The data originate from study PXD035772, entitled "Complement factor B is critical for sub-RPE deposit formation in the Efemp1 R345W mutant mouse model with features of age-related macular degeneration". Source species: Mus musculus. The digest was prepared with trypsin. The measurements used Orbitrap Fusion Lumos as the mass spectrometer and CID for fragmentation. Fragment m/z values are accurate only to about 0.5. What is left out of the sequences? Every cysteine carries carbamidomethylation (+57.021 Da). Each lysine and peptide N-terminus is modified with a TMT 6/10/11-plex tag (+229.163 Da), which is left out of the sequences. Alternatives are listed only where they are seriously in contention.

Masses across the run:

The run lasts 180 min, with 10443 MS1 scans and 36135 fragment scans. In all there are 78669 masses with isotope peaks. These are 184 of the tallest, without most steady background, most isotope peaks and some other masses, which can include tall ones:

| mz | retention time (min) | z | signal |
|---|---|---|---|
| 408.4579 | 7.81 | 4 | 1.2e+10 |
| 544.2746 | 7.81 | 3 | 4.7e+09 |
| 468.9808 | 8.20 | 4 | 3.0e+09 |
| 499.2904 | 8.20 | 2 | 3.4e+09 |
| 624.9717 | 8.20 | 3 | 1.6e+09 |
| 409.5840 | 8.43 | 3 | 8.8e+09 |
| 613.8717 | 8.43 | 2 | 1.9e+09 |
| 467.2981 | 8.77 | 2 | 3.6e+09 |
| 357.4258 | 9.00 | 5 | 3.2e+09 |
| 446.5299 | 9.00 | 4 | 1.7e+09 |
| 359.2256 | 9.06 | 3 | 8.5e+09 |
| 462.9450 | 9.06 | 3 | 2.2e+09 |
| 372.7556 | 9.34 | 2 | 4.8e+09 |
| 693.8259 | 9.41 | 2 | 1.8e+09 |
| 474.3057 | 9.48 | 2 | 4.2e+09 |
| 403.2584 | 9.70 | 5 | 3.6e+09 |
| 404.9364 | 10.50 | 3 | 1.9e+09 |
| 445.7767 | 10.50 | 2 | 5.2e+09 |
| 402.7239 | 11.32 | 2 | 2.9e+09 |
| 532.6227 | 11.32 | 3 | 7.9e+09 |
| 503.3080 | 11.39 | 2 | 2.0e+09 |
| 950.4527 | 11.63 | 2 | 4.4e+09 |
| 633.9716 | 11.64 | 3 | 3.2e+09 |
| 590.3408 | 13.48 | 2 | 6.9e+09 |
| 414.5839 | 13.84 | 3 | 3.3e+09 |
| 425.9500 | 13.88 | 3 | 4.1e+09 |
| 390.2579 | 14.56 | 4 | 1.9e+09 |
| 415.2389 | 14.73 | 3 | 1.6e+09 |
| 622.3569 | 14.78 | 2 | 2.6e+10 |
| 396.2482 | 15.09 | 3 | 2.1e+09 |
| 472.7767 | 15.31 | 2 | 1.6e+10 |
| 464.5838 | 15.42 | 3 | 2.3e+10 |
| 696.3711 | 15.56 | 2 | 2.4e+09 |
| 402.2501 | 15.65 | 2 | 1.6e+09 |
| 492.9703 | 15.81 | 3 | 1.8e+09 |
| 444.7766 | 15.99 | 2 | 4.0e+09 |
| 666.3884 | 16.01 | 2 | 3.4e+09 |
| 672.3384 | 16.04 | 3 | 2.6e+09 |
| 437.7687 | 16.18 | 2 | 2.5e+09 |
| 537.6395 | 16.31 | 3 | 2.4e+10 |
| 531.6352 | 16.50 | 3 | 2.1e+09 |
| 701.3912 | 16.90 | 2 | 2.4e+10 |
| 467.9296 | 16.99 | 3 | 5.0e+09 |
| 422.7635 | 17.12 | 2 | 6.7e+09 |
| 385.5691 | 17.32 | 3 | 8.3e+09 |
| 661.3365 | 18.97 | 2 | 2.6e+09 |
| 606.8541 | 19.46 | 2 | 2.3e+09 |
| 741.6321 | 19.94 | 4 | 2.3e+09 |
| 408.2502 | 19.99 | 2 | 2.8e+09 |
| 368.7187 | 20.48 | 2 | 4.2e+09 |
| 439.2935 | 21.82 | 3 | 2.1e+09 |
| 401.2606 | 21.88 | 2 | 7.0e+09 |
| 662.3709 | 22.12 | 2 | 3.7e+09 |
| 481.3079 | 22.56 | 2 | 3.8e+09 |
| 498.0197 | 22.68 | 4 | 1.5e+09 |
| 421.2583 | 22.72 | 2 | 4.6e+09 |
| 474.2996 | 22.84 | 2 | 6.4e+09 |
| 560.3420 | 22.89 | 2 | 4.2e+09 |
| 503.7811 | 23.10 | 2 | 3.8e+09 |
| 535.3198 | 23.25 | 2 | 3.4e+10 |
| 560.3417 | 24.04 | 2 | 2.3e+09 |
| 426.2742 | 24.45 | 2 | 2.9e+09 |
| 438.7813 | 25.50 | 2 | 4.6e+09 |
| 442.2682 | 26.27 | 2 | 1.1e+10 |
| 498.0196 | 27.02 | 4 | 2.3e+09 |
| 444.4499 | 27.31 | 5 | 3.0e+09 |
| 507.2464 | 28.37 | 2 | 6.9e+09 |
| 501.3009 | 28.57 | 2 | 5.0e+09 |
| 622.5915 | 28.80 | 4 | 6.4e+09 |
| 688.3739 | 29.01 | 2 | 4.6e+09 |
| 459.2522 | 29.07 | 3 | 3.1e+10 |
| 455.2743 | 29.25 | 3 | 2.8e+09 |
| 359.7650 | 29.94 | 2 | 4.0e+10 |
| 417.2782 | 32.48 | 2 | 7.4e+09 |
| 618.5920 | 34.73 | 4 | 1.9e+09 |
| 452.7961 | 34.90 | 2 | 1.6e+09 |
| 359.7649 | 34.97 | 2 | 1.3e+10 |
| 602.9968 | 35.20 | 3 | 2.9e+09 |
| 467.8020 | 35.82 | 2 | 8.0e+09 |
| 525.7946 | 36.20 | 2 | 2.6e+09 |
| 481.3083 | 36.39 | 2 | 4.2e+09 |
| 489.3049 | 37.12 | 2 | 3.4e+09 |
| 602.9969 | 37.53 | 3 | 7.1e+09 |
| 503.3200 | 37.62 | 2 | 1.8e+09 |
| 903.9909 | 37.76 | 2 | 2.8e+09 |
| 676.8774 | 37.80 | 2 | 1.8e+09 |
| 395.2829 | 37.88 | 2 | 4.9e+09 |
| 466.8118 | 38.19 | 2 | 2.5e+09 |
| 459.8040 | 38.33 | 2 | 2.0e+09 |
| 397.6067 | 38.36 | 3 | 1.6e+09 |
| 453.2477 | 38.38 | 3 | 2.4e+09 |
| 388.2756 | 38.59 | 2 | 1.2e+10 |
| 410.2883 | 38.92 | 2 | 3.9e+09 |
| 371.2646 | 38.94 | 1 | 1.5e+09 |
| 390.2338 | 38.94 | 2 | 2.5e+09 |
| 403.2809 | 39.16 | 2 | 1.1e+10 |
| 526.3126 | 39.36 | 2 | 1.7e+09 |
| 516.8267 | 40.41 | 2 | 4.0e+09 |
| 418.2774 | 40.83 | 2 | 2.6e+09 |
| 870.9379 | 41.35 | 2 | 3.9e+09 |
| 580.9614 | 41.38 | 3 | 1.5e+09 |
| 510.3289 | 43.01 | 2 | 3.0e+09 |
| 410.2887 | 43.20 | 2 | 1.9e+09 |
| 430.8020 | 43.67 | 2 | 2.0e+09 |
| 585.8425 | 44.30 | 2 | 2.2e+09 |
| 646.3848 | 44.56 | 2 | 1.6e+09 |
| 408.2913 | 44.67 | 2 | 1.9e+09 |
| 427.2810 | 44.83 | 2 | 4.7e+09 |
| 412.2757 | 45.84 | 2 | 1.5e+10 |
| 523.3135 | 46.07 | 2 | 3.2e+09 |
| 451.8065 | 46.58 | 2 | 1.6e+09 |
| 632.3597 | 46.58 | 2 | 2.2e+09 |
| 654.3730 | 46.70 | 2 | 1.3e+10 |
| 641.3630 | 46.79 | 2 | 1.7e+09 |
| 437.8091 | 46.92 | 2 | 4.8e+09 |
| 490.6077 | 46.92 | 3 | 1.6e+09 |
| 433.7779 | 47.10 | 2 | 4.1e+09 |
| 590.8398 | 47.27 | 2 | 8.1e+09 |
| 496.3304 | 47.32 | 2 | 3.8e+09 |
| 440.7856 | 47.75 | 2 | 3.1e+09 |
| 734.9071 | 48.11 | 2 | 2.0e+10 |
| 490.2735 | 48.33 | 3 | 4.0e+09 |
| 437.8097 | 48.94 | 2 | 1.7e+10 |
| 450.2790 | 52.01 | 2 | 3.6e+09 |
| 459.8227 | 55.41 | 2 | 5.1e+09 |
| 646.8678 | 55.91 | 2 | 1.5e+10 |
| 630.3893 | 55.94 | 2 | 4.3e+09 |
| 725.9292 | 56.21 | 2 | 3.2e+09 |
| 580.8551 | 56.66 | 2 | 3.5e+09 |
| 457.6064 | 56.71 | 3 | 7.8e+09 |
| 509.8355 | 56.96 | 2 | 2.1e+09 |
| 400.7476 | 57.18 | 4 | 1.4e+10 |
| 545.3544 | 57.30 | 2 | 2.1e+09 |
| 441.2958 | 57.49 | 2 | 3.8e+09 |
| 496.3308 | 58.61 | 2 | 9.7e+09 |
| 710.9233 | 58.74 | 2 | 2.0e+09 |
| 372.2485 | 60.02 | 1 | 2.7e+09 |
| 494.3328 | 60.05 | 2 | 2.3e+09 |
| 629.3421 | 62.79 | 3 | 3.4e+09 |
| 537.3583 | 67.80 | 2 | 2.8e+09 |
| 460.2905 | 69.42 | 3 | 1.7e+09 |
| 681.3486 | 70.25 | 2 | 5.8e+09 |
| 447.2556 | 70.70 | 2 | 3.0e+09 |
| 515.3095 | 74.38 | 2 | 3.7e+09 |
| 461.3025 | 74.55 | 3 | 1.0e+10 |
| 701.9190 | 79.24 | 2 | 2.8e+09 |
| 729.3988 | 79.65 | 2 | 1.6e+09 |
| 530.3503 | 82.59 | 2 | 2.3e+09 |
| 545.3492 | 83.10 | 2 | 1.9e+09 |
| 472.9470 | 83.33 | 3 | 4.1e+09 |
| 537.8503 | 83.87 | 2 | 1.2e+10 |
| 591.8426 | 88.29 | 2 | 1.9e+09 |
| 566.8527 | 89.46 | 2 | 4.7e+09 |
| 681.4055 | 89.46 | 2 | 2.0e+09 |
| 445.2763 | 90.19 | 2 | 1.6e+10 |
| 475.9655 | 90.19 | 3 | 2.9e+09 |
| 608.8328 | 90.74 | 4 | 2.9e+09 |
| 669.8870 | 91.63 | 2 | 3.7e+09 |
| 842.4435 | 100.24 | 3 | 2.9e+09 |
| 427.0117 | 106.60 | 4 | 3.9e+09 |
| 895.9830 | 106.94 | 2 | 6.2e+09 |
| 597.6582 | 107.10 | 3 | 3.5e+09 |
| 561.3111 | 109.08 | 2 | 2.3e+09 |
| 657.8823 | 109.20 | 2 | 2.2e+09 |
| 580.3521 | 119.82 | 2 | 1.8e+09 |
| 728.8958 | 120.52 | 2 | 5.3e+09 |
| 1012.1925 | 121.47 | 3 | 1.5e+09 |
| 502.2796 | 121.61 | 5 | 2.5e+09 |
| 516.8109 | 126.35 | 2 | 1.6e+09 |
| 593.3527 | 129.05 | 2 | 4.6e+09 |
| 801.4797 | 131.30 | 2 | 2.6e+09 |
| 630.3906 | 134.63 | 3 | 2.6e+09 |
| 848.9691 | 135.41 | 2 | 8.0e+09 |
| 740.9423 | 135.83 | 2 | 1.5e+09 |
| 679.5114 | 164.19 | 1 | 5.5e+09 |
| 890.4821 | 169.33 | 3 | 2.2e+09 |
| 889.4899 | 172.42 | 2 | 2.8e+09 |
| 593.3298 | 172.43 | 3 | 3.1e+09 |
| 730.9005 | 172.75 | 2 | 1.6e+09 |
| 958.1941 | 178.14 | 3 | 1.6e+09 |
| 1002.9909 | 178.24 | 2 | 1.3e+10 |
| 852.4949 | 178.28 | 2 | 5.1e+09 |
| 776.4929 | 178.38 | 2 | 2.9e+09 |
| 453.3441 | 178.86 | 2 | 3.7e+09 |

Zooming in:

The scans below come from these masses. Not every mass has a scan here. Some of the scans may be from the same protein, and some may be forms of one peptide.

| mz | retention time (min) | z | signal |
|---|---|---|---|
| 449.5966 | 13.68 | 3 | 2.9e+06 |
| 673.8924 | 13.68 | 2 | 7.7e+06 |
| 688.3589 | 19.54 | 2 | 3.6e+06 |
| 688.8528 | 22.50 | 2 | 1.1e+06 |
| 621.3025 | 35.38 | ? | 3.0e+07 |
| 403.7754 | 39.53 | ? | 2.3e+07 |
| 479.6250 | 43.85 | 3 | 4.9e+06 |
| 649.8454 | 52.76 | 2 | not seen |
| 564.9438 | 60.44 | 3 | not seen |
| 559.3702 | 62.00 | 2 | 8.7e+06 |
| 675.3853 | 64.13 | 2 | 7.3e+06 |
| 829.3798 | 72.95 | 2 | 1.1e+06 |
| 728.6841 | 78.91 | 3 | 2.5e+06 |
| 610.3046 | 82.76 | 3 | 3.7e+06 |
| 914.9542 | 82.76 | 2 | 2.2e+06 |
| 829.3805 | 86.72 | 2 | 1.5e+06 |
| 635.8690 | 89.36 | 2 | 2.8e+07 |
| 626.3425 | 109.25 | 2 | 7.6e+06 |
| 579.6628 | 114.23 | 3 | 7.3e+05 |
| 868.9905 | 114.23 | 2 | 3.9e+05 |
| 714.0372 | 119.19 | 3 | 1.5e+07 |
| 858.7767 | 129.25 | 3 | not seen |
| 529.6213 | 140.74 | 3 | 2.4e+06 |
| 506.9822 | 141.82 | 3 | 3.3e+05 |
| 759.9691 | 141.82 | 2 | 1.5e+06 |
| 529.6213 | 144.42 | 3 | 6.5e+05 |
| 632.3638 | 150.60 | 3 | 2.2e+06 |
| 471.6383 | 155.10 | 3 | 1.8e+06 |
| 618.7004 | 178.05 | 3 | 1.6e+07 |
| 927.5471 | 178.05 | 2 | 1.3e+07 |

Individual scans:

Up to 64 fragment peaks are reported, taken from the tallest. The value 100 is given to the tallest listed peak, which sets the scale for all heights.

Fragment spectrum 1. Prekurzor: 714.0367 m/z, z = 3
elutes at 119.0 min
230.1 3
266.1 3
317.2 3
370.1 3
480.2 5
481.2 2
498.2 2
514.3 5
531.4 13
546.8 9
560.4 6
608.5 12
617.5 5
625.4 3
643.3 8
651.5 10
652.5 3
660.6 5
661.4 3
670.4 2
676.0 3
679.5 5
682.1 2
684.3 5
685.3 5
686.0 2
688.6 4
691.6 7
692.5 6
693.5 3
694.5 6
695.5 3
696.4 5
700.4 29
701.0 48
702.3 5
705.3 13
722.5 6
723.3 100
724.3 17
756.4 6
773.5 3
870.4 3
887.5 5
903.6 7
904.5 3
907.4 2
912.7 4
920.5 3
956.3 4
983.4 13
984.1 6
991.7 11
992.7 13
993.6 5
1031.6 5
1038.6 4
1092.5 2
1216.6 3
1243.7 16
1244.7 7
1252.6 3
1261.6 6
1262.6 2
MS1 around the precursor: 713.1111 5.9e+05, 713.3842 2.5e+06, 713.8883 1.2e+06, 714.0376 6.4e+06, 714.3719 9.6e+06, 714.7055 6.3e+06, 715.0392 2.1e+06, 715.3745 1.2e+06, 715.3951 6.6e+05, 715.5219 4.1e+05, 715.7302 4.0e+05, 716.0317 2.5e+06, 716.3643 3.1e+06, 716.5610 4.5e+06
Peak annotations:
* 531.4 = y4
* 660.6 = y5 +E
* 773.5 = y6 +L
* 920.5 = y7 +F
* 560.4 = y9++ +AQ
* 617.5 = y10++ +N
* 912.7 = y15++
* 317.2 = b1 +S
* 480.2 = b2 +Y
* 608.5 = b3 +Q
* 723.3 = b4 +D
* 907.4 = b6 +PS
* 1092.5 = b8 +NA
* 546.8 = b8++
* 983.4 = b15++
* 514.3 = y4-NH3
* 643.3 = y5-NH3
* 700.4 = y12-H2O++
* 705.3 = b4-H2O
* 724.3 = b4 isotope
Proposed sequence: SYQDPSNAQFLESIRR [0.99]
Protein: NSFL1 cofactor p47 (Nsfl1c, Q9CZ44)

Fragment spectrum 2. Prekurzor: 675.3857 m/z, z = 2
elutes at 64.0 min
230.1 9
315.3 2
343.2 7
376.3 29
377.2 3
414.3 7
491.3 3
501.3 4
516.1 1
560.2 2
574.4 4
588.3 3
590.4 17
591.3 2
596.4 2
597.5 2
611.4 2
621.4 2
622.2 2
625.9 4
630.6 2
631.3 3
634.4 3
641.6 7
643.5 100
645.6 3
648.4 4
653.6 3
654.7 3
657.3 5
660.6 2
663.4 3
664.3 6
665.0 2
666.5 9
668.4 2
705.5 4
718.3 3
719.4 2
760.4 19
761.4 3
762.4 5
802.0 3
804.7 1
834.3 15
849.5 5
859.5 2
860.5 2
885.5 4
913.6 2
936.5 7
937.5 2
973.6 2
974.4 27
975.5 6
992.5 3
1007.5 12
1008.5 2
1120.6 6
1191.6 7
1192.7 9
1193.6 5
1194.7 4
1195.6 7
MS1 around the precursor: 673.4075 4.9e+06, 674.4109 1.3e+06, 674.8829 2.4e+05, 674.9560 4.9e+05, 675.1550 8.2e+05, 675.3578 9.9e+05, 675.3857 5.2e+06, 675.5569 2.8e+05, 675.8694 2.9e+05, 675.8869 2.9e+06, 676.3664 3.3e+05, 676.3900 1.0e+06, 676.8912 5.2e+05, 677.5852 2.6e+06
Peak annotations:
* 376.3 = y1 +K
* 491.3 = y2 +D
* 590.4 = y3 +V
* 705.5 = y4 +D
* 762.4 = y5 +G
* 849.5 = y6 +S
* 936.5 = y7 +S
* 1007.5 = y8 +A
* 343.2 = b1 +L
* 414.3 = b2 +A
* 501.3 = b3 +S
* 588.3 = b4 +S
* 760.4 = b6 +GD
* 859.5 = b7 +V
* 974.4 = b8 +D
* 315.3 = a1
* 666.5 = precursor-H2O++
* 377.2 = y1 isotope
* 591.3 = y3 isotope
* 761.4 = b6 isotope
* 937.5 = y7 isotope
* 975.5 = b8 isotope
* 1008.5 = y8 isotope
Proposed sequence: LASSGDVDK [0.99]
Protein: SR-related and CTD-associated factor 8 (Scaf8, Q6DID3)

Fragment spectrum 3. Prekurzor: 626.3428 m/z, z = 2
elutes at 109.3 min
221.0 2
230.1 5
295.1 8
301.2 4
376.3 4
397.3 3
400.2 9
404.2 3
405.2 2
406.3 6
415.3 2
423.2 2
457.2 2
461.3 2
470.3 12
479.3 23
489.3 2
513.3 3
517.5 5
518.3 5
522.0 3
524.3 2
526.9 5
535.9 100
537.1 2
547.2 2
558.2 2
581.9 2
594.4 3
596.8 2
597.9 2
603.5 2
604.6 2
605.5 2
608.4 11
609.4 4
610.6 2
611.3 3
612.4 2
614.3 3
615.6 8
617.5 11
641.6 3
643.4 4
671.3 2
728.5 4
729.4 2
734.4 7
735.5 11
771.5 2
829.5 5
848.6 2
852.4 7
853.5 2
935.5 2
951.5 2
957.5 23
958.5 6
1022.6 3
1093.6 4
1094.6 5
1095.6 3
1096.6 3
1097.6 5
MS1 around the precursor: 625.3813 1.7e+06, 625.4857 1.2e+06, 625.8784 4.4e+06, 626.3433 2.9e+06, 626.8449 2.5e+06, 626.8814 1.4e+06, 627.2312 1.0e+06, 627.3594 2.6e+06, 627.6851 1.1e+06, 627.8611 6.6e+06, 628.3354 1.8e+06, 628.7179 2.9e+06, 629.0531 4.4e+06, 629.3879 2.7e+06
Peak annotations:
* 295.1 = y2 +LY
* 423.2 = y3 +Q
* 524.3 = y4 +T
* 611.3 = y5 +S
* 852.4 = y8 +GPS
* 301.2 = b1 +A
* 400.2 = b2 +V
* 728.5 = b6
* 829.5 = b7 +T
* 957.5 = b8 +Q
* 617.5 = precursor-H2O++
* 729.4 = b6 isotope
* 853.5 = y8 isotope
* 958.5 = b8 isotope
Proposed sequence: AVGPSSTQLY [0.99]
Protein: Cytoplasmic FMR1-interacting protein 1 (Cyfip1, Q7TMB8) (or a close relative)

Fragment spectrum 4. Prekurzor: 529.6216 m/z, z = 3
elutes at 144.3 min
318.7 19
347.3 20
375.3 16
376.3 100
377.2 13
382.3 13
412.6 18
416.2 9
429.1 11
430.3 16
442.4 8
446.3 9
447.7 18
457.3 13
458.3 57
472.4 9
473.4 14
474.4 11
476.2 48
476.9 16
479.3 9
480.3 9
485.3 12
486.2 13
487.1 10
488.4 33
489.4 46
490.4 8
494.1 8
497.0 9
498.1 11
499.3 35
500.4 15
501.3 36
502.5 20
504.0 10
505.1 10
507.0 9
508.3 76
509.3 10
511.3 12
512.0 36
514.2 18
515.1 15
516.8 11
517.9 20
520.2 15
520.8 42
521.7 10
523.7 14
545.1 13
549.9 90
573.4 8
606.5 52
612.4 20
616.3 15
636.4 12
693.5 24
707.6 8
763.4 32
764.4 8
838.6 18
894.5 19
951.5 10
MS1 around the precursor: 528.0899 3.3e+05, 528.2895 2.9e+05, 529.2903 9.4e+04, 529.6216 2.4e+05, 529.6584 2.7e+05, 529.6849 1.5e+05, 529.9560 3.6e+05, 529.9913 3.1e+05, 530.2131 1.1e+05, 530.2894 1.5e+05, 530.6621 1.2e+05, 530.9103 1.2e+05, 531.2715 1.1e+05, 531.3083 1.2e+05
Peak annotations:
* 376.3 = y1 +K
* 489.4 = y2 +L
* 636.4 = y3 +M[Oxidation]
* 693.5 = y4 +G
* 486.2 = y6++ +FM
* 616.3 = b4
* 763.4 = b5 +F
* 382.3 = b5++
* 894.5 = b6 +M
* 447.7 = b6++
* 951.5 = b7 +G
* 476.2 = b7++
* 549.9 = b8++ +M[Oxidation]
* 606.5 = b9++ +L
* 472.4 = y2-NH3
* 446.3 = a2
* 490.4 = y2 isotope
* 764.4 = b5 isotope
Proposed sequence: M[Oxidation]PAAFMGM[Oxidation]LK [0.99]
Protein: Prostaglandin reductase 1 (Ptgr1, Q91YR9)

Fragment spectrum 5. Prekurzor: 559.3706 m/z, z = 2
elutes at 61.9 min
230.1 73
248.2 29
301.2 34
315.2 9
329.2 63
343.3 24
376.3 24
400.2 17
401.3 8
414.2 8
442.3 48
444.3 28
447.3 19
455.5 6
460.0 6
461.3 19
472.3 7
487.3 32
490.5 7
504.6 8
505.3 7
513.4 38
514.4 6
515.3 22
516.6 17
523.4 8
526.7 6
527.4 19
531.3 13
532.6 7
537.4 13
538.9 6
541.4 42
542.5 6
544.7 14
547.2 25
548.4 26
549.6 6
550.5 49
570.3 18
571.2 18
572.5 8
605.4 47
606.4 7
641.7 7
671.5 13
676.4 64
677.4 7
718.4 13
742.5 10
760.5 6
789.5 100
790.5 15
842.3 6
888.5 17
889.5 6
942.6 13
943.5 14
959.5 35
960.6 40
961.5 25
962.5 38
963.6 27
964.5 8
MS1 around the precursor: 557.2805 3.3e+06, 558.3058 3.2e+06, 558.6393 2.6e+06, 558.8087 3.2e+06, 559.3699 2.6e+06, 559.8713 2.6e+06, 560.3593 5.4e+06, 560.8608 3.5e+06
Peak annotations:
* 376.3 = y1 +K
* 447.3 = y2 +A
* 548.4 = y3 +T
* 605.4 = y4 +G
* 676.4 = y5 +A
* 789.5 = y6 +I
* 329.2 = b1 +V
* 442.3 = b2 +I
* 513.4 = b3 +A
* 570.3 = b4 +G
* 671.5 = b5 +T
* 742.5 = b6 +A
* 531.3 = y3-NH3
* 301.2 = a1
* 414.2 = a2
* 550.5 = precursor-H2O++
* 514.4 = b3 isotope
* 606.4 = y4 isotope
* 677.4 = y5 isotope
* 790.5 = y6 isotope
Proposed sequence: VIAGTAK [0.99]
Protein: Mitochondrial inner membrane m-AAA protease component paraplegin (Spg7, Q3ULF4)

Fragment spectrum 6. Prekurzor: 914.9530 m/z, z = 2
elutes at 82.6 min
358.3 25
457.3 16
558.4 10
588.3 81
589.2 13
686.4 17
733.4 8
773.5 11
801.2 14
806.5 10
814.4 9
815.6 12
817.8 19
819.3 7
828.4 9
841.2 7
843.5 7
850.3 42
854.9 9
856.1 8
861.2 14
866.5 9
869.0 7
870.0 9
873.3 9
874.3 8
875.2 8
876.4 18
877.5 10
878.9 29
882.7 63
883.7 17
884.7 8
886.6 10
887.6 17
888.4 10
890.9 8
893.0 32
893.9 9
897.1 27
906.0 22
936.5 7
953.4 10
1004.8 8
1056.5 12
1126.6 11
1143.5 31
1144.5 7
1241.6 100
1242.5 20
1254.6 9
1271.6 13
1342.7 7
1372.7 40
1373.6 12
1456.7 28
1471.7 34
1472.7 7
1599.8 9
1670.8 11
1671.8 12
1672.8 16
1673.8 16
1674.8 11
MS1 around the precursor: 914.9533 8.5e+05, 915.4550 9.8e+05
Peak annotations:
* 588.3 = y5
* 1056.5 = y8 +YW[Trp->Kynurenin]D
* 1143.5 = y9 +S
* 1271.6 = y10 +Q
* 1372.7 = y11 +T
* 1471.7 = y12 +V
* 358.3 = b1 +Q
* 457.3 = b2 +V
* 558.4 = b3 +T
* 686.4 = b4 +Q
* 773.5 = b5 +S
* 936.5 = b6 +Y
* 1126.6 = b7 +W[Trp->Kynurenin]
* 1241.6 = b8 +D
* 1342.7 = b9 +T
* 1456.7 = b10 +N
* 876.4 = y7-NH3
* 906.0 = precursor-H2O++
* 589.2 = y5 isotope
* 877.5 = y7-NH3 isotope
* 1144.5 = y9 isotope
* 1242.5 = b8 isotope
* 1373.6 = y11 isotope
* 1472.7 = y12 isotope
Proposed sequence: QVTQSYW[Trp->Kynurenin]DTNPTR [0.90]
Protein: Thrombospondin-1 (Thbs1, P35441)

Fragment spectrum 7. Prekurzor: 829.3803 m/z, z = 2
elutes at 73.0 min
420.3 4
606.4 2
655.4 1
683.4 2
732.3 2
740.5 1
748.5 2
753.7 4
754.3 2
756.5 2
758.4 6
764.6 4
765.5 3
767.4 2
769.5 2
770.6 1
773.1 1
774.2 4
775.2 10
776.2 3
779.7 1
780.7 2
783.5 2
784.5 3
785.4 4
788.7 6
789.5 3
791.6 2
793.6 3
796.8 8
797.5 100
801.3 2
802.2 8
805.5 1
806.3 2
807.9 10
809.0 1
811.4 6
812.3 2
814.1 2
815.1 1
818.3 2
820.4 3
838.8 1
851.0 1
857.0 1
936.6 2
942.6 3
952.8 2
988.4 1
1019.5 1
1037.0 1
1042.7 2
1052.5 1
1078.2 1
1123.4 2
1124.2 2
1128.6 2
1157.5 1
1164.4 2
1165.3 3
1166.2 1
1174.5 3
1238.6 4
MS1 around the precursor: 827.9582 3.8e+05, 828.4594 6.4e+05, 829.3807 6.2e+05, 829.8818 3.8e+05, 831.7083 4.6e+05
Peak annotations:
* 420.3 = y3 +MNR
* 1123.4 = b8
* 1238.6 = b9 +D
* 758.4 = b5-H2O
* 820.4 = precursor-H2O++
Proposed sequence: MTISNM[Oxidation]EADMNR [0.60]; alternatively M[Oxidation]TISNMEADMNR [0.30]
Protein: Kinesin-like protein KIF21A (Kif21a, Q9QXL2)

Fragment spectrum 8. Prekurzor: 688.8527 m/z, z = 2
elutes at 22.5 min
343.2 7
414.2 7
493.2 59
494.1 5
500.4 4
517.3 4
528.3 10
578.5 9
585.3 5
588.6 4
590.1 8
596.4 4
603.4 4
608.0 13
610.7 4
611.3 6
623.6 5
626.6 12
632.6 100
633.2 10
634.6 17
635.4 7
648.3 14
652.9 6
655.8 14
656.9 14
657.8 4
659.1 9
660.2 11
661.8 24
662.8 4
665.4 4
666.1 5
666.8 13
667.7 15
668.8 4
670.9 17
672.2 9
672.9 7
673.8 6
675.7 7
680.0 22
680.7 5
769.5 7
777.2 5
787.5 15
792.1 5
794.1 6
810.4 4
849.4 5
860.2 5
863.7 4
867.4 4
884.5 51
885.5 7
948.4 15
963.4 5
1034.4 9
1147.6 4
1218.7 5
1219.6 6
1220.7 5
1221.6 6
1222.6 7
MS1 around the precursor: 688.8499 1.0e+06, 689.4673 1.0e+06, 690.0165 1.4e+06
Peak annotations:
* 493.2 = y5
* 849.4 = y9
* 963.4 = y10 +N
* 1034.4 = y11 +A
* 343.2 = b1 +L
* 414.2 = b2 +A
* 528.3 = b3 +N
* 585.3 = b4 +G
* 769.5 = b6 +PS
* 884.5 = b7 +N[Deamidated]
* 665.4 = b5-NH3
* 867.4 = b7-NH3
* 500.4 = a3
* 680.0 = precursor-H2O++
* 494.1 = y5 isotope
* 885.5 = b7 isotope
Proposed sequence: LANGPSN[Deamidated]GSSSR [0.98]
Protein: Pre-mRNA-splicing regulator WTAP (Wtap, Q9ER69)

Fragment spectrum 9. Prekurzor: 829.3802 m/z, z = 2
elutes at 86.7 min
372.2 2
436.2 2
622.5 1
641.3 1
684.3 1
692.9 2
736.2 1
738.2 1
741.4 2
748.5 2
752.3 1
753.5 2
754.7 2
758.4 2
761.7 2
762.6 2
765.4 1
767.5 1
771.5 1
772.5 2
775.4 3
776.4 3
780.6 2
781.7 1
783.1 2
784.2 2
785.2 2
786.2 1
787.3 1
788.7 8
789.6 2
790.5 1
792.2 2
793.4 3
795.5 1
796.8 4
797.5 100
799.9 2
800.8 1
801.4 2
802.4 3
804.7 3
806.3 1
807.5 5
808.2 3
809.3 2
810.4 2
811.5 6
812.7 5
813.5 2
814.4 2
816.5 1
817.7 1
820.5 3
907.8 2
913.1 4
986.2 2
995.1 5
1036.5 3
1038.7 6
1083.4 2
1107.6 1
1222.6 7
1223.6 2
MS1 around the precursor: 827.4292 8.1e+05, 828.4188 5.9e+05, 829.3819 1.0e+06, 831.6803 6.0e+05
Peak annotations:
* 1036.5 = b7
* 1222.6 = b9 +AD
* 758.4 = b5-H2O
* 748.5 = a5
* 820.5 = precursor-H2O++
* 1223.6 = b9 isotope
Proposed sequence: MTISNMEADM[Oxidation]NR [0.90]
Protein: Kinesin-like protein KIF21A (Kif21a, Q9QXL2)

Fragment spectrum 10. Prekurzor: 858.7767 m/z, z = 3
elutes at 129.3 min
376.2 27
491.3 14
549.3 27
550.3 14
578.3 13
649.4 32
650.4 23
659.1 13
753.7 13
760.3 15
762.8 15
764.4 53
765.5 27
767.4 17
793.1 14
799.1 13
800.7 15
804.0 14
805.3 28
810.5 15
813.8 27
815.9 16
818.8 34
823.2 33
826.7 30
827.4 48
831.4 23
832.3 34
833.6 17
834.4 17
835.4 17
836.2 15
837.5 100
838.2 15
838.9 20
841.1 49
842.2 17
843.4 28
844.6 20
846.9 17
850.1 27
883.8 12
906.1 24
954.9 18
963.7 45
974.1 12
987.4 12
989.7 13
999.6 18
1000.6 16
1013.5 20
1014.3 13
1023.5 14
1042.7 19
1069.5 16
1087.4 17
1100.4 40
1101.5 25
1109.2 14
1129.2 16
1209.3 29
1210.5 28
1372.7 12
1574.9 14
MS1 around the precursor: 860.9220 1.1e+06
Peak annotations:
* 376.2 = y1 +K
* 491.3 = y2 +D
* 578.3 = y3 +S
* 649.4 = y4 +A
* 764.4 = y5 +D
* 1013.5 = y16++
* 549.3 = b3 +TAF
* 760.3 = b5 +PN
* 987.4 = b7 +VQ
* 659.1 = b10++ +IN[Deamidated]T
* 1574.9 = b12 +EE
* 906.1 = b14++ +HV
* 963.7 = b15++ +D
* 1042.7 = b17++ +AS
* 1100.4 = b18++ +D
* 765.5 = y5 isotope
Proposed sequence: TAFPNVQIN[Deamidated]TEEHVDASDK [0.45]; alternatively TAFPNVQ[Deamidated]INTEEHVDASDK [0.25]; alternatively TAFPN[Deamidated]VQINTEEHVDASDK [0.10]
Protein: Golgi-resident adenosine 3',5'-bisphosphate 3'-phosphatase (Bpnt2, Q80V26), if the peptide is right

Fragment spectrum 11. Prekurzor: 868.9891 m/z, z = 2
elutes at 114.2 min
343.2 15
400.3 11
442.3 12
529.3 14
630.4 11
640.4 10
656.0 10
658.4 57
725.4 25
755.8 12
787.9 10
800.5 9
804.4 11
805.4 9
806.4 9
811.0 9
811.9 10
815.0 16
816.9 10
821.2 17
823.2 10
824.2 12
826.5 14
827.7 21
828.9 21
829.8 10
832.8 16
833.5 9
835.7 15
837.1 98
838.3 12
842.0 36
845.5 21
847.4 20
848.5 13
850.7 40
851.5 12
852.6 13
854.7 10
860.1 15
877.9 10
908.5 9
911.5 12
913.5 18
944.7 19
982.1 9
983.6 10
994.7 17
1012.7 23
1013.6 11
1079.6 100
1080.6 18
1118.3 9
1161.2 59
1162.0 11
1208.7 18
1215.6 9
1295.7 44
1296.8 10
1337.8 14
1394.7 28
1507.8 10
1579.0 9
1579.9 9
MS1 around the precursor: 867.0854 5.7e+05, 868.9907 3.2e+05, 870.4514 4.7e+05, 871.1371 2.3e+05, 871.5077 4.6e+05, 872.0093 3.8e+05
Peak annotations:
* 400.3 = y3 +QPR
* 725.4 = y6 +PVE
* 911.5 = y8 +SV
* 1079.6 = y10 +PA
* 1295.7 = y12 +SE
* 1394.7 = y13 +V
* 343.2 = b1 +L
* 442.3 = b2 +V
* 658.4 = b4 +SE
* 826.5 = b6 +PA
* 913.5 = b7 +S
* 1012.7 = b8 +V
* 1337.8 = b11 +PVE
* 640.4 = b4-H2O
* 994.7 = b8-H2O
* 630.4 = a4
* 529.3 = b3 or y4
* 1208.7 = b10 or y11
* 860.1 = precursor-H2O++
* 1013.6 = b8 isotope
* 1080.6 = y10 isotope
* 1296.8 = y12 isotope
Proposed sequence: LVSEPASVPVEQPR [0.99]
Protein: Msx2-interacting protein (Spen, A2ADB0)

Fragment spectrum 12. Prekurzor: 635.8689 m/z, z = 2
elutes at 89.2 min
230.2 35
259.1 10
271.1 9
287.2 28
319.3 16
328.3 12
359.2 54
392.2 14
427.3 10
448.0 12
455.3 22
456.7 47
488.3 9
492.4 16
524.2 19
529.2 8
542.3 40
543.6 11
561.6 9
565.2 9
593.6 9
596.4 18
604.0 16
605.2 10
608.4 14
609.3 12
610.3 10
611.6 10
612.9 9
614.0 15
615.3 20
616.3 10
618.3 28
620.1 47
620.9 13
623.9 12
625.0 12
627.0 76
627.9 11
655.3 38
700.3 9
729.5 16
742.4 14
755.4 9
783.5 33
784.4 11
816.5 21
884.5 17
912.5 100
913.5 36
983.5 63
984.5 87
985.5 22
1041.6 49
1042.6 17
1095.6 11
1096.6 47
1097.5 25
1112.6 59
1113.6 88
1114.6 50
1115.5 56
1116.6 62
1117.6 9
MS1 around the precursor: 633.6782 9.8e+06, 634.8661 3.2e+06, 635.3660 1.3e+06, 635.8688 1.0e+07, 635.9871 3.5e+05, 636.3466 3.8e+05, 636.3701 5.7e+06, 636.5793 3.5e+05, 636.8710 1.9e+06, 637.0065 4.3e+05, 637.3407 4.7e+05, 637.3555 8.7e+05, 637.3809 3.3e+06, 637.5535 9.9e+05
Peak annotations:
* 359.2 = y3 +AIR
* 488.3 = y4 +E
* 616.3 = y5 +Q
* 729.5 = y6 +L
* 816.5 = y7 +S
* 984.5 = y9 +PA
* 287.2 = b1 +G
* 455.3 = b3 +PA
* 542.3 = b4 +S
* 655.3 = b5 +L
* 783.5 = b6 +Q
* 912.5 = b7 +E
* 983.5 = b8 +A
* 1096.6 = b9 +I
* 271.1 = y2-NH3
* 259.1 = a1
* 427.3 = a3
* 884.5 = a7
* 627.0 = precursor-H2O++
* 784.4 = b6 isotope
* 913.5 = b7 isotope
* 985.5 = y9 isotope
* 1097.5 = b9 isotope
Proposed sequence: GPASLQEAIR [0.99]
Protein: Mitochondrial potassium channel (Ccdc51, Q3URS9)

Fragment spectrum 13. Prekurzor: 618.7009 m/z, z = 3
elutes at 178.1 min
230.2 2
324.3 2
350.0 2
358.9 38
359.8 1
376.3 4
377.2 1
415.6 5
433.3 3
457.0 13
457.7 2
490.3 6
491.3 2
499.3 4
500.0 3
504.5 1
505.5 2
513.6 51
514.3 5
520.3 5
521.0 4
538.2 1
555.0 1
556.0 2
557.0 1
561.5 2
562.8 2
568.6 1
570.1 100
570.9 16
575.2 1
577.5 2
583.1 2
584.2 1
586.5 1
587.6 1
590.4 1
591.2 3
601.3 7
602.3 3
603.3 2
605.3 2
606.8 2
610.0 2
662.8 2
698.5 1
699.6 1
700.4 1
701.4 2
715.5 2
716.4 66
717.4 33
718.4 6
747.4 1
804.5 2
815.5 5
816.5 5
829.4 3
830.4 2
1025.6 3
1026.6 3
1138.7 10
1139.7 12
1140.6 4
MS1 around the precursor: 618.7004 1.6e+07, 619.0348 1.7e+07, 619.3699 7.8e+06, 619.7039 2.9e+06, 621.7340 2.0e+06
Peak annotations:
* 376.3 = y1 +K
* 490.3 = y2 +N
* 716.4 = y4 +PE
* 358.9 = y4++
* 829.4 = y5 +I
* 520.3 = y7++ +PL
* 701.4 = b5
* 815.5 = b6 +N
* 457.0 = b7++ +P
* 1025.6 = b8 +L
* 513.6 = b8++
* 1138.7 = b9 +I
* 570.1 = b9++
* 601.3 = y3-H2O
* 377.2 = y1 isotope
* 491.3 = y2 isotope
* 717.4 = y4 isotope
Proposed sequence: GPAFVNPLIPENK [0.99]
Protein: Acyl-coenzyme A thioesterase 9, mitochondrial (Acot9, Q9R0X4)

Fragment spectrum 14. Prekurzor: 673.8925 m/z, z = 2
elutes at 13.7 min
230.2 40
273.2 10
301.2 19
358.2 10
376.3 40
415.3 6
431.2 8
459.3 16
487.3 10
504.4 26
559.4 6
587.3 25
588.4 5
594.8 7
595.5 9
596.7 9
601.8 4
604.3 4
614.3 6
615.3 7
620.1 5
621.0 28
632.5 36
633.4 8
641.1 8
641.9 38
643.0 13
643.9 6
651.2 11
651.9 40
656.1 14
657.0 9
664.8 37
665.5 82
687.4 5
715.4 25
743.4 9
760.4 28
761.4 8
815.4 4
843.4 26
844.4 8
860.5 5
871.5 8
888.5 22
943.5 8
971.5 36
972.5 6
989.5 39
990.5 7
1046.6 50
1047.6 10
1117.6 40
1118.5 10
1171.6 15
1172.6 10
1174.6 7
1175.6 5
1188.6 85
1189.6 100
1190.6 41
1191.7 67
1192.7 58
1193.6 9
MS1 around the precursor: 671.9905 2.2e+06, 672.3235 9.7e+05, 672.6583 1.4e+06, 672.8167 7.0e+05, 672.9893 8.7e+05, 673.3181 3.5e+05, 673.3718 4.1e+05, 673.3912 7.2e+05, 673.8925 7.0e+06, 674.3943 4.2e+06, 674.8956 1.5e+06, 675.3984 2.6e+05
Peak annotations:
* 376.3 = y1 +K
* 504.4 = y2 +Q
* 632.5 = y3 +Q
* 760.4 = y4 +Q
* 888.5 = y5 +Q
* 989.5 = y6 +T
* 1046.6 = y7 +G
* 301.2 = b1 +A
* 358.2 = b2 +G
* 459.3 = b3 +T
* 587.3 = b4 +Q
* 715.4 = b5 +Q
* 843.4 = b6 +Q
* 971.5 = b7 +Q
* 487.3 = y2-NH3
* 614.3 = y3-H2O
* 615.3 = y3-NH3
* 743.4 = y4-NH3
* 871.5 = y5-NH3
* 273.2 = a1
* 431.2 = a3
* 559.4 = a4
* 687.4 = a5
* 815.4 = a6
* 943.5 = a7
* 664.8 = precursor-H2O++
* 588.4 = b4 isotope
* 633.4 = y3 isotope
* 761.4 = y4 isotope
* 844.4 = b6 isotope
* 990.5 = y6 isotope
* 1047.6 = y7 isotope
Proposed sequence: AGTQQQQK [0.99]
Protein: Serine protease 27 (Prss27, Q8BJR6)

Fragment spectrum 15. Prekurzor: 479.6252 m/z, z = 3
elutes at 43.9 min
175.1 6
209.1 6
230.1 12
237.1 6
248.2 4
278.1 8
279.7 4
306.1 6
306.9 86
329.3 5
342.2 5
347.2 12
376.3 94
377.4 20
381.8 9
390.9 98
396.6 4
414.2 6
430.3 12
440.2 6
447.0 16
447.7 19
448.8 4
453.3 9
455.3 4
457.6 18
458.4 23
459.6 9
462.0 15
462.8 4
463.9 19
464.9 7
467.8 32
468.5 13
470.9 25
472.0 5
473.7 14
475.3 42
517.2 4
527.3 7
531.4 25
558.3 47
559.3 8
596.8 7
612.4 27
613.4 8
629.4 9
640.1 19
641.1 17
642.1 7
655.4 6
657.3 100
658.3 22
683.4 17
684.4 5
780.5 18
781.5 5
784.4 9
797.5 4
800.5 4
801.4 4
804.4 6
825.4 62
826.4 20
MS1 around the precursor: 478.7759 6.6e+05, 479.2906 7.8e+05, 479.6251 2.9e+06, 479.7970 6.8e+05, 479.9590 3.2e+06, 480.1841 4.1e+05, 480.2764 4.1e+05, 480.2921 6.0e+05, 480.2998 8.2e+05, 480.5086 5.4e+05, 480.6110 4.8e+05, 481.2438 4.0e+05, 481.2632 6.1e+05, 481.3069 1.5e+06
Peak annotations:
* 376.3 = y1 +K
* 475.3 = y2 +V
* 612.4 = y3 +H
* 306.9 = y3++
* 683.4 = y4 +A
* 342.2 = y4++
* 780.5 = y5 +P
* 390.9 = y5++
* 440.2 = y6++ +V
* 430.3 = b2 +AE
* 558.3 = b3 +Q
* 657.3 = b4 +V
* 329.3 = b4++
* 825.4 = b6 +PA
* 531.4 = b8++ +HV
* 473.7 = precursor-H2O+++
* 377.4 = y1 isotope
* 559.3 = b3 isotope
* 613.4 = y3 isotope
* 658.3 = b4 isotope
* 684.4 = y4 isotope
* 781.5 = y5 isotope
* 826.4 = b6 isotope
Proposed sequence: AEQVPAHVK [0.99]
Protein: Threonylcarbamoyladenosine tRNA methylthiotransferase (Cdkal1, Q91WE6)

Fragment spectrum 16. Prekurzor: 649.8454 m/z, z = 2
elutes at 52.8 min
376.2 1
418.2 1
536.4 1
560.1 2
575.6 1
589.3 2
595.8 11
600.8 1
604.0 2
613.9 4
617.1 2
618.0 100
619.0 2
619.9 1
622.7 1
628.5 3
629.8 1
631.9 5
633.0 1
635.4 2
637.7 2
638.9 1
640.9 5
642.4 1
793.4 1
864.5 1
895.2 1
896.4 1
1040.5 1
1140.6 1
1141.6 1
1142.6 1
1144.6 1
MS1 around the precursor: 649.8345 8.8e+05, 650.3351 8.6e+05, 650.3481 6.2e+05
Peak annotations:
* 640.9 = precursor-H2O++
Proposed sequence: DSTMVCK [0.80]
Protein: BMP-binding endothelial regulator protein (Bmper, Q8CJ69), if the peptide is right

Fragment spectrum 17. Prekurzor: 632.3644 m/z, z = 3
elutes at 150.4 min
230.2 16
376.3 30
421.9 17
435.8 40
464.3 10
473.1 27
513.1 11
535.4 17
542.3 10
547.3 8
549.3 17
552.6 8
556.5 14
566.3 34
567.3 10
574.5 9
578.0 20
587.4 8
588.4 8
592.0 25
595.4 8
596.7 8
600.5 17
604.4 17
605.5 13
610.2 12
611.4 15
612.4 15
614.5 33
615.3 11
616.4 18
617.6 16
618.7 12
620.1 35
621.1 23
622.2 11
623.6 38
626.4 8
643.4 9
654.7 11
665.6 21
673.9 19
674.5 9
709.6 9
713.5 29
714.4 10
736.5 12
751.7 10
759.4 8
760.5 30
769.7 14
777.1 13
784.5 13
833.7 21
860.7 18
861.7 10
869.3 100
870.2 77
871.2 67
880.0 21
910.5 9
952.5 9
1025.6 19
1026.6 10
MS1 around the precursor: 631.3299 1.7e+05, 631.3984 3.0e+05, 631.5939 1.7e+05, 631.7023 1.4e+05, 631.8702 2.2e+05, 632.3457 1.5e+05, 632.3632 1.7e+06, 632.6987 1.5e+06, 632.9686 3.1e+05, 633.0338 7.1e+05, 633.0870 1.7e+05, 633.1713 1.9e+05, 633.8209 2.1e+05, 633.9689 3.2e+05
Peak annotations:
* 376.3 = y1 +K
* 566.3 = y2 +W[Trp->Kynurenin]
* 784.5 = y4 +AF
* 1025.6 = y7 +GPS
* 578.0 = y8++ +E
* 777.1 = y11++ +LRE
* 435.8 = b5++
* 464.3 = b6++ +G
* 556.5 = b8++ +PS
* 592.0 = b9++ +A
* 665.6 = b10++ +F
* 760.5 = b11++ +W[Trp->Kynurenin]
* 549.3 = y2-NH3
* 595.4 = b3-NH3
* 547.3 = b8-H2O++
* 513.1 = b7++ or y7++
* 713.5 = y3 or a4
* 626.4 = precursor-H2O+++
* 567.3 = y2 isotope
* 1026.6 = y7 isotope
Proposed sequence: ILREEGPSAFW[Trp->Kynurenin]K [0.90]
Protein: Electrogenic aspartate/glutamate antiporter SLC25A12, mitochondrial (Slc25a12, Q8BH59)

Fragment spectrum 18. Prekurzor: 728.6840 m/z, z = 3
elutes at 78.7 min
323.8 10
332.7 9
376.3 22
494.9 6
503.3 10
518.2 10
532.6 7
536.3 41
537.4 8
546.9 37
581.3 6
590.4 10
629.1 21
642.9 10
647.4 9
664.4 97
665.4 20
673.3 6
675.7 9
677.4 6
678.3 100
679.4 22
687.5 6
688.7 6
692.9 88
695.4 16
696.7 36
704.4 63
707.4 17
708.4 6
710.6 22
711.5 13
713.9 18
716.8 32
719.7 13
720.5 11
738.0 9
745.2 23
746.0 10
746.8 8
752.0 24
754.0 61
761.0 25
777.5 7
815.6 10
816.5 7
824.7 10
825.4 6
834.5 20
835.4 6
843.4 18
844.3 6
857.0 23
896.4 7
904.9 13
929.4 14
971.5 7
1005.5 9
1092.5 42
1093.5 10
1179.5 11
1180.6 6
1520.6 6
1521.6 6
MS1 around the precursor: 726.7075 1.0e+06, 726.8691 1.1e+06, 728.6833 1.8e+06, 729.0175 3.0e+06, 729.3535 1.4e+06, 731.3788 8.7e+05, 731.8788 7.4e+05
Peak annotations:
* 376.3 = y1 +K
* 536.3 = y2 +C
* 664.4 = y3 +Q
* 332.7 = y3++
* 777.5 = y4 +I
* 834.5 = y5 +G
* 1005.5 = y7 +GN
* 503.3 = y7++
* 754.0 = y12++
* 518.2 = b3 +CGA
* 678.3 = b4 +C
* 929.4 = b7 +PPG
* 1179.5 = b9 +YS
* 590.4 = b9++
* 675.7 = b11++ +GN
* 704.4 = b12++ +G
* 1520.6 = b13 +I
* 761.0 = b13++
* 904.9 = b15++ +QC
* 647.4 = y3-NH3
* 581.3 = b9-H2O++
* 695.4 = b12-H2O++
* 752.0 = b13-H2O++
* 546.9 = b8++ or y8++
* 1092.5 = b8 or y8
* 537.4 = y2 isotope
* 665.4 = y3 isotope
* 679.4 = b4 isotope
* 835.4 = y5 isotope
* 1180.6 = b9 isotope
* 1521.6 = b13 isotope
Proposed sequence: CGACPPGYSGNGIQCK [0.99]
Protein: Thrombospondin-1 (Thbs1, P35441)

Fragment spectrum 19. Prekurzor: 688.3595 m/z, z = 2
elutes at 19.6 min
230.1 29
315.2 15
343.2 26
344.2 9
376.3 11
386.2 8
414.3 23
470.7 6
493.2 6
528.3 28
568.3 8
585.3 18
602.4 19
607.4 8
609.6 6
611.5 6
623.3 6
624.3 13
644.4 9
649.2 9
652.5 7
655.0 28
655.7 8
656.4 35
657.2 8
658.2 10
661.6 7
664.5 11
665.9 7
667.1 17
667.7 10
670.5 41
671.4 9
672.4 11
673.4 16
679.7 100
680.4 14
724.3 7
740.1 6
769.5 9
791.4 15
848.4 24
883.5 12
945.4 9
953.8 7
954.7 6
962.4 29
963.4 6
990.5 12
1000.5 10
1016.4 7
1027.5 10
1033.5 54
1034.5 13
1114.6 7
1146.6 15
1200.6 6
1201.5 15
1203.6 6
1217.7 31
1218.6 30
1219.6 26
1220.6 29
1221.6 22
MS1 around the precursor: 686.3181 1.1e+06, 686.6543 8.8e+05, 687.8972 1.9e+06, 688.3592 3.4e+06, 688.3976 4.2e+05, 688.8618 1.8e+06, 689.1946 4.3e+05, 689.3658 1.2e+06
Relative to scan 8, the neutral mass is about 0.99 Da lighter. Shared peaks include scan 8's b1, b2, b3, b4, b6 and y5.
Peak annotations:
* 493.2 = y5
* 791.4 = y8 +PSN
* 848.4 = y9 +G
* 962.4 = y10 +N
* 1033.5 = y11 +A
* 343.2 = b1 +L
* 414.3 = b2 +A
* 528.3 = b3 +N
* 585.3 = b4 +G
* 769.5 = b6 +PS
* 883.5 = b7 +N
* 1027.5 = b9 +GS
* 1114.6 = b10 +S
* 1201.5 = b11 +S
* 945.4 = y10-NH3
* 1016.4 = y11-NH3
* 568.3 = b4-NH3
* 664.5 = b5-H2O
* 315.2 = a1
* 386.2 = a2
* 679.7 = precursor-H2O++
* 963.4 = y10 isotope
* 1034.5 = y11 isotope
Proposed sequence: LANGPSNGSSSR [0.99]
Protein: Pre-mRNA-splicing regulator WTAP (Wtap, Q9ER69)

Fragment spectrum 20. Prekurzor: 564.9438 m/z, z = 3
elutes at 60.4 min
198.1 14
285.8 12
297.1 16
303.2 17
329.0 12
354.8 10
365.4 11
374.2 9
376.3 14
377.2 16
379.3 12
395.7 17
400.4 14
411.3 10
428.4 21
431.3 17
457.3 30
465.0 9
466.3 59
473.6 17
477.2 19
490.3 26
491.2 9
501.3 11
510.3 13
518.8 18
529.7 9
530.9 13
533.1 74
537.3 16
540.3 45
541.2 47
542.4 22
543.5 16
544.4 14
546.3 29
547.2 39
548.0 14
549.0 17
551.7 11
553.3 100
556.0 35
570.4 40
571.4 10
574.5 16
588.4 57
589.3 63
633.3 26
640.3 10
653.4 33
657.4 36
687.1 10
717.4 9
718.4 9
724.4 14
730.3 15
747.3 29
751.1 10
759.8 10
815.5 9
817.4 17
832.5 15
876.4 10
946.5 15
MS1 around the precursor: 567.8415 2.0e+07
Peak annotations:
* 303.2 = y3 +GAR
* 431.3 = y4 +Q
* 546.3 = y5 +D
* 633.3 = y6 +S
* 747.3 = y7 +N
* 374.2 = y7++
* 876.4 = y8 +E
* 518.8 = y9++ +C
* 457.3 = b2 +NL
* 570.4 = b3 +L
* 657.4 = b4 +S
* 817.4 = b5 +C
* 946.5 = b6 +E
* 530.9 = b7++ +N
* 574.5 = b8++ +S
* 724.4 = b11++ +DQG
* 553.3 = y10-H2O++ or b3-NH3
* 571.4 = b3 isotope
Proposed sequence: NLLSCENSDQGAR [0.99]
Protein: Glutamate decarboxylase 1 (Gad1, P48318)

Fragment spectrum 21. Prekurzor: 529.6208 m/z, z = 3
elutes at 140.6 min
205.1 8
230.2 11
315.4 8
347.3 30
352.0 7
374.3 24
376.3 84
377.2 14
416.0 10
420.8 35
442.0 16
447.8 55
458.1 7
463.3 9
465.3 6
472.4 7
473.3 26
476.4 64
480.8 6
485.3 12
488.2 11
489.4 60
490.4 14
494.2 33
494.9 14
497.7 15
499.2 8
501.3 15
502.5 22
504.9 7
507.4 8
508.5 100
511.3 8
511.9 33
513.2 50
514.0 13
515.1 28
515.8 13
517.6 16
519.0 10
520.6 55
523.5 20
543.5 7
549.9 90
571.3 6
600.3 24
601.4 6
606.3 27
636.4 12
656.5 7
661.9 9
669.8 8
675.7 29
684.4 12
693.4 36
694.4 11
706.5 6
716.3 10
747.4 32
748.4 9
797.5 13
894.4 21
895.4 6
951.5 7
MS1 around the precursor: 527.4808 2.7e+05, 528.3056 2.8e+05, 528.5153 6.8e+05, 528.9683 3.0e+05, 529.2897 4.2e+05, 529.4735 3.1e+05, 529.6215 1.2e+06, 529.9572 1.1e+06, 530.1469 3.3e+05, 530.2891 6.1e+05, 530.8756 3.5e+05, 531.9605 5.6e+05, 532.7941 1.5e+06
Same precursor as scan 4, but 4 min earlier. A modification may sit on another residue here, which would move the fragments between the two sites. Recurring here: that scan's b7, b7++, b8++, b9++, y1, y2, y3 and y4.
Peak annotations:
* 376.3 = y1 +K
* 489.4 = y2 +L
* 636.4 = y3 +M[Oxidation]
* 693.4 = y4 +G
* 347.3 = y4++
* 420.8 = y5++ +M[Oxidation]
* 494.2 = y6++ +F
* 458.1 = b2 +MP
* 600.3 = b4 +AA
* 747.4 = b5 +F
* 374.3 = b5++
* 894.4 = b6 +M[Oxidation]
* 447.8 = b6++
* 951.5 = b7 +G
* 476.4 = b7++
* 549.9 = b8++ +M[Oxidation]
* 606.3 = b9++ +L
* 472.4 = y2-NH3
* 511.3 = b3-H2O
* 501.3 = a3
* 377.2 = y1 isotope
* 490.4 = y2 isotope
* 601.4 = b4 isotope
* 694.4 = y4 isotope
* 748.4 = b5 isotope
* 895.4 = b6 isotope
Proposed sequence: MPAAFM[Oxidation]GM[Oxidation]LK [0.99]
Protein: Prostaglandin reductase 1 (Ptgr1, Q91YR9)

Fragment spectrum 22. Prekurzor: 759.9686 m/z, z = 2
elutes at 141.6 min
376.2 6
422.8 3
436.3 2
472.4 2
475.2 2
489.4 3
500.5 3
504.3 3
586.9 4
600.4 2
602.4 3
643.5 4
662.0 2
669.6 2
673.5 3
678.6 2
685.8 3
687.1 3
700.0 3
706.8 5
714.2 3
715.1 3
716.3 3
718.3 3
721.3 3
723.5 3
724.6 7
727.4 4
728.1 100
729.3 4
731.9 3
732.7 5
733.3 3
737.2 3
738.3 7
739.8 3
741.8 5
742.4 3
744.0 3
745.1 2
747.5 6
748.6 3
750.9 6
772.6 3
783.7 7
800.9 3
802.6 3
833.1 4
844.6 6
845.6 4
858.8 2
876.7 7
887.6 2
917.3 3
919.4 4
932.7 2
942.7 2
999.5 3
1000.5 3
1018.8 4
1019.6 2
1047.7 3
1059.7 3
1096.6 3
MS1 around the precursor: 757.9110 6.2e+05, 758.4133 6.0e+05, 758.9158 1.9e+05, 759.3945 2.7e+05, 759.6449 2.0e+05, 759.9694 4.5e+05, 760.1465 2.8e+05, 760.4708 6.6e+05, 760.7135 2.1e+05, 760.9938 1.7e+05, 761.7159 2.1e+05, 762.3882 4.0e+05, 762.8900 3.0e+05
Peak annotations:
* 376.2 = y1 +K
* 489.4 = y2 +L
* 602.4 = y3 +L
* 772.6 = y5 +AV
* 1047.7 = y7 +QM[Oxidation]
* 600.4 = b3 +EIQ
* 917.3 = b6 +M[Oxidation]AV
Proposed sequence: EIQM[Oxidation]AVLLK [0.90]
Protein: Proteasome assembly chaperone 2 (Psmg2, Q9EST4)

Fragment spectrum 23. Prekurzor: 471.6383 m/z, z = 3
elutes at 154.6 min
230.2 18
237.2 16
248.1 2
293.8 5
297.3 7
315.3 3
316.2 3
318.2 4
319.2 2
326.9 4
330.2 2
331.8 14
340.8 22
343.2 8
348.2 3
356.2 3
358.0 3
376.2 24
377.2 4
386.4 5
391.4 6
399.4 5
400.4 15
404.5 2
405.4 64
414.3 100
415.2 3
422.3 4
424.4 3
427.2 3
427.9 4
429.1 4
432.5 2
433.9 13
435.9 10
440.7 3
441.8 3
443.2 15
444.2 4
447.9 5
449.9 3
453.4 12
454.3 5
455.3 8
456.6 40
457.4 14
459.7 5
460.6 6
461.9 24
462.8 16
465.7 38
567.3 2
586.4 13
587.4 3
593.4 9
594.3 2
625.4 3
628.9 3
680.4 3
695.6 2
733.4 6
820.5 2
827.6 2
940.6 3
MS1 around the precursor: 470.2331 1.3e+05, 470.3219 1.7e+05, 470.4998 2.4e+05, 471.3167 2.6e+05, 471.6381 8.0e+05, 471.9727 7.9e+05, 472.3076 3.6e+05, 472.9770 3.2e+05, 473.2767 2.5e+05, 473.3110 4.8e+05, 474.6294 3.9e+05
Peak annotations:
* 376.2 = y1 +K
* 237.2 = y2++ +P
* 586.4 = y3 +L
* 733.4 = y4 +F
* 820.5 = y5 +S
* 343.2 = b1 +L
* 593.4 = b3 +LH
* 680.4 = b4 +S
* 340.8 = b4++
* 827.6 = b5 +F
* 414.3 = b5++
* 940.6 = b6 +L
* 455.3 = y2-H2O
* 331.8 = b4-H2O++
* 405.4 = b5-H2O++
* 461.9 = b6-H2O++
* 315.3 = a1
* 465.7 = precursor-H2O+++
* 377.2 = y1 isotope
* 587.4 = y3 isotope
* 594.3 = b3 isotope
Proposed sequence: LLHSFLPK [0.99]
Protein: Acyl-coenzyme A thioesterase 9, mitochondrial (Acot9, Q9R0X4) (or a close relative)

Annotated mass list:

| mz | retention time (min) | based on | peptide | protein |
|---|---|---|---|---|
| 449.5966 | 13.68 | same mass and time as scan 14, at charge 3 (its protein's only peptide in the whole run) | AGTQQQQK | Prss27 (rests on one peptide) |
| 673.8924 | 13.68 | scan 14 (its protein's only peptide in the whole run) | AGTQQQQK | Prss27 (rests on one peptide) |
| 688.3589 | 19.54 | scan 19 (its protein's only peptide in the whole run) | LANGPSNGSSSR | Wtap (rests on one peptide) |
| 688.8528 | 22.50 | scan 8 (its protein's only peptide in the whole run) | LANGPSN[Deamidated]GSSSR | Wtap (rests on one peptide) |
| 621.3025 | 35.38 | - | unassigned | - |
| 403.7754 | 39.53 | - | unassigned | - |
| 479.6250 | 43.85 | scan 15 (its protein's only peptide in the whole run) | AEQVPAHVK | Cdkal1 (rests on one peptide) |
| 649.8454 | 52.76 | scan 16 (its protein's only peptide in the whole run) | DSTMVCK (uncertain) | Bmper, if the peptide is right (rests on one peptide) |
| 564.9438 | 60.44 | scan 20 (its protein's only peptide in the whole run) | NLLSCENSDQGAR | Gad1 (rests on one peptide) |
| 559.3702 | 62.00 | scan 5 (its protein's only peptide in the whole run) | VIAGTAK | Spg7 (rests on one peptide) |
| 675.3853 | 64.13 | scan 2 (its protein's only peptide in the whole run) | LASSGDVDK | Scaf8 (rests on one peptide) |
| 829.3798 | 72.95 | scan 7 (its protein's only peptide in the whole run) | MTISNM[Oxidation]EADMNR (site uncertain) | Kif21a (rests on one peptide) |
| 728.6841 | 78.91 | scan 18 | CGACPPGYSGNGIQCK | Thbs1 |
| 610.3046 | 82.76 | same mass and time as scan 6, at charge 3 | QVTQSYW[Trp->Kynurenin]DTNPTR | Thbs1 |
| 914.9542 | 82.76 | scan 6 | QVTQSYW[Trp->Kynurenin]DTNPTR | Thbs1 |
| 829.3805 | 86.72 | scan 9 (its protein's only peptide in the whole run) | MTISNMEADM[Oxidation]NR | Kif21a (rests on one peptide) |
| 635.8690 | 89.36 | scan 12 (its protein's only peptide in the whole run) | GPASLQEAIR | Ccdc51 (rests on one peptide) |
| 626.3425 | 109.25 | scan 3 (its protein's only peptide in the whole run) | AVGPSSTQLY | Cyfip1 (or a close relative) (rests on one peptide) |
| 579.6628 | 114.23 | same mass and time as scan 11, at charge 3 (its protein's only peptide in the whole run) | LVSEPASVPVEQPR | Spen (rests on one peptide) |
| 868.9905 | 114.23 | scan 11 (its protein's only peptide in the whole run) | LVSEPASVPVEQPR | Spen (rests on one peptide) |
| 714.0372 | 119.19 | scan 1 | SYQDPSNAQFLESIRR | Nsfl1c |
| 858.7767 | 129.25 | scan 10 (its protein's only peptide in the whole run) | TAFPNVQIN[Deamidated]TEEHVDASDK (only a guess) | Bpnt2, if the peptide is right (rests on one peptide) |
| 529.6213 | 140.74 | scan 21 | MPAAFM[Oxidation]GM[Oxidation]LK | Ptgr1 |
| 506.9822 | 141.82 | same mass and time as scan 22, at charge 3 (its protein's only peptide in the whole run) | EIQM[Oxidation]AVLLK | Psmg2 (rests on one peptide) |
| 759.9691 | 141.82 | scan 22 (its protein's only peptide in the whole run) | EIQM[Oxidation]AVLLK | Psmg2 (rests on one peptide) |
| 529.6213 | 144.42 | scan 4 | M[Oxidation]PAAFMGM[Oxidation]LK | Ptgr1 |
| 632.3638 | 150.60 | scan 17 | ILREEGPSAFW[Trp->Kynurenin]K | Slc25a12 |
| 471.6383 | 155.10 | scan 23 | LLHSFLPK | Acot9 (or a close relative) |
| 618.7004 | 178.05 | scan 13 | GPAFVNPLIPENK | Acot9 |
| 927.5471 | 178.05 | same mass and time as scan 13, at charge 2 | GPAFVNPLIPENK | Acot9 |

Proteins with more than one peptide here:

- Scans 6 and 18: 2 peptides of Thrombospondin-1 (Thbs1, P35441). These scans cover residues 572-587 and 1042-1054 of its 1170 residues.
- Scans 13 and 23: 2 peptides of Acyl-coenzyme A thioesterase 9, mitochondrial (Acot9, Q9R0X4). These scans cover residues 65-72 and 212-224 of its 439 residues. 1 of the peptides could also come from a close relative.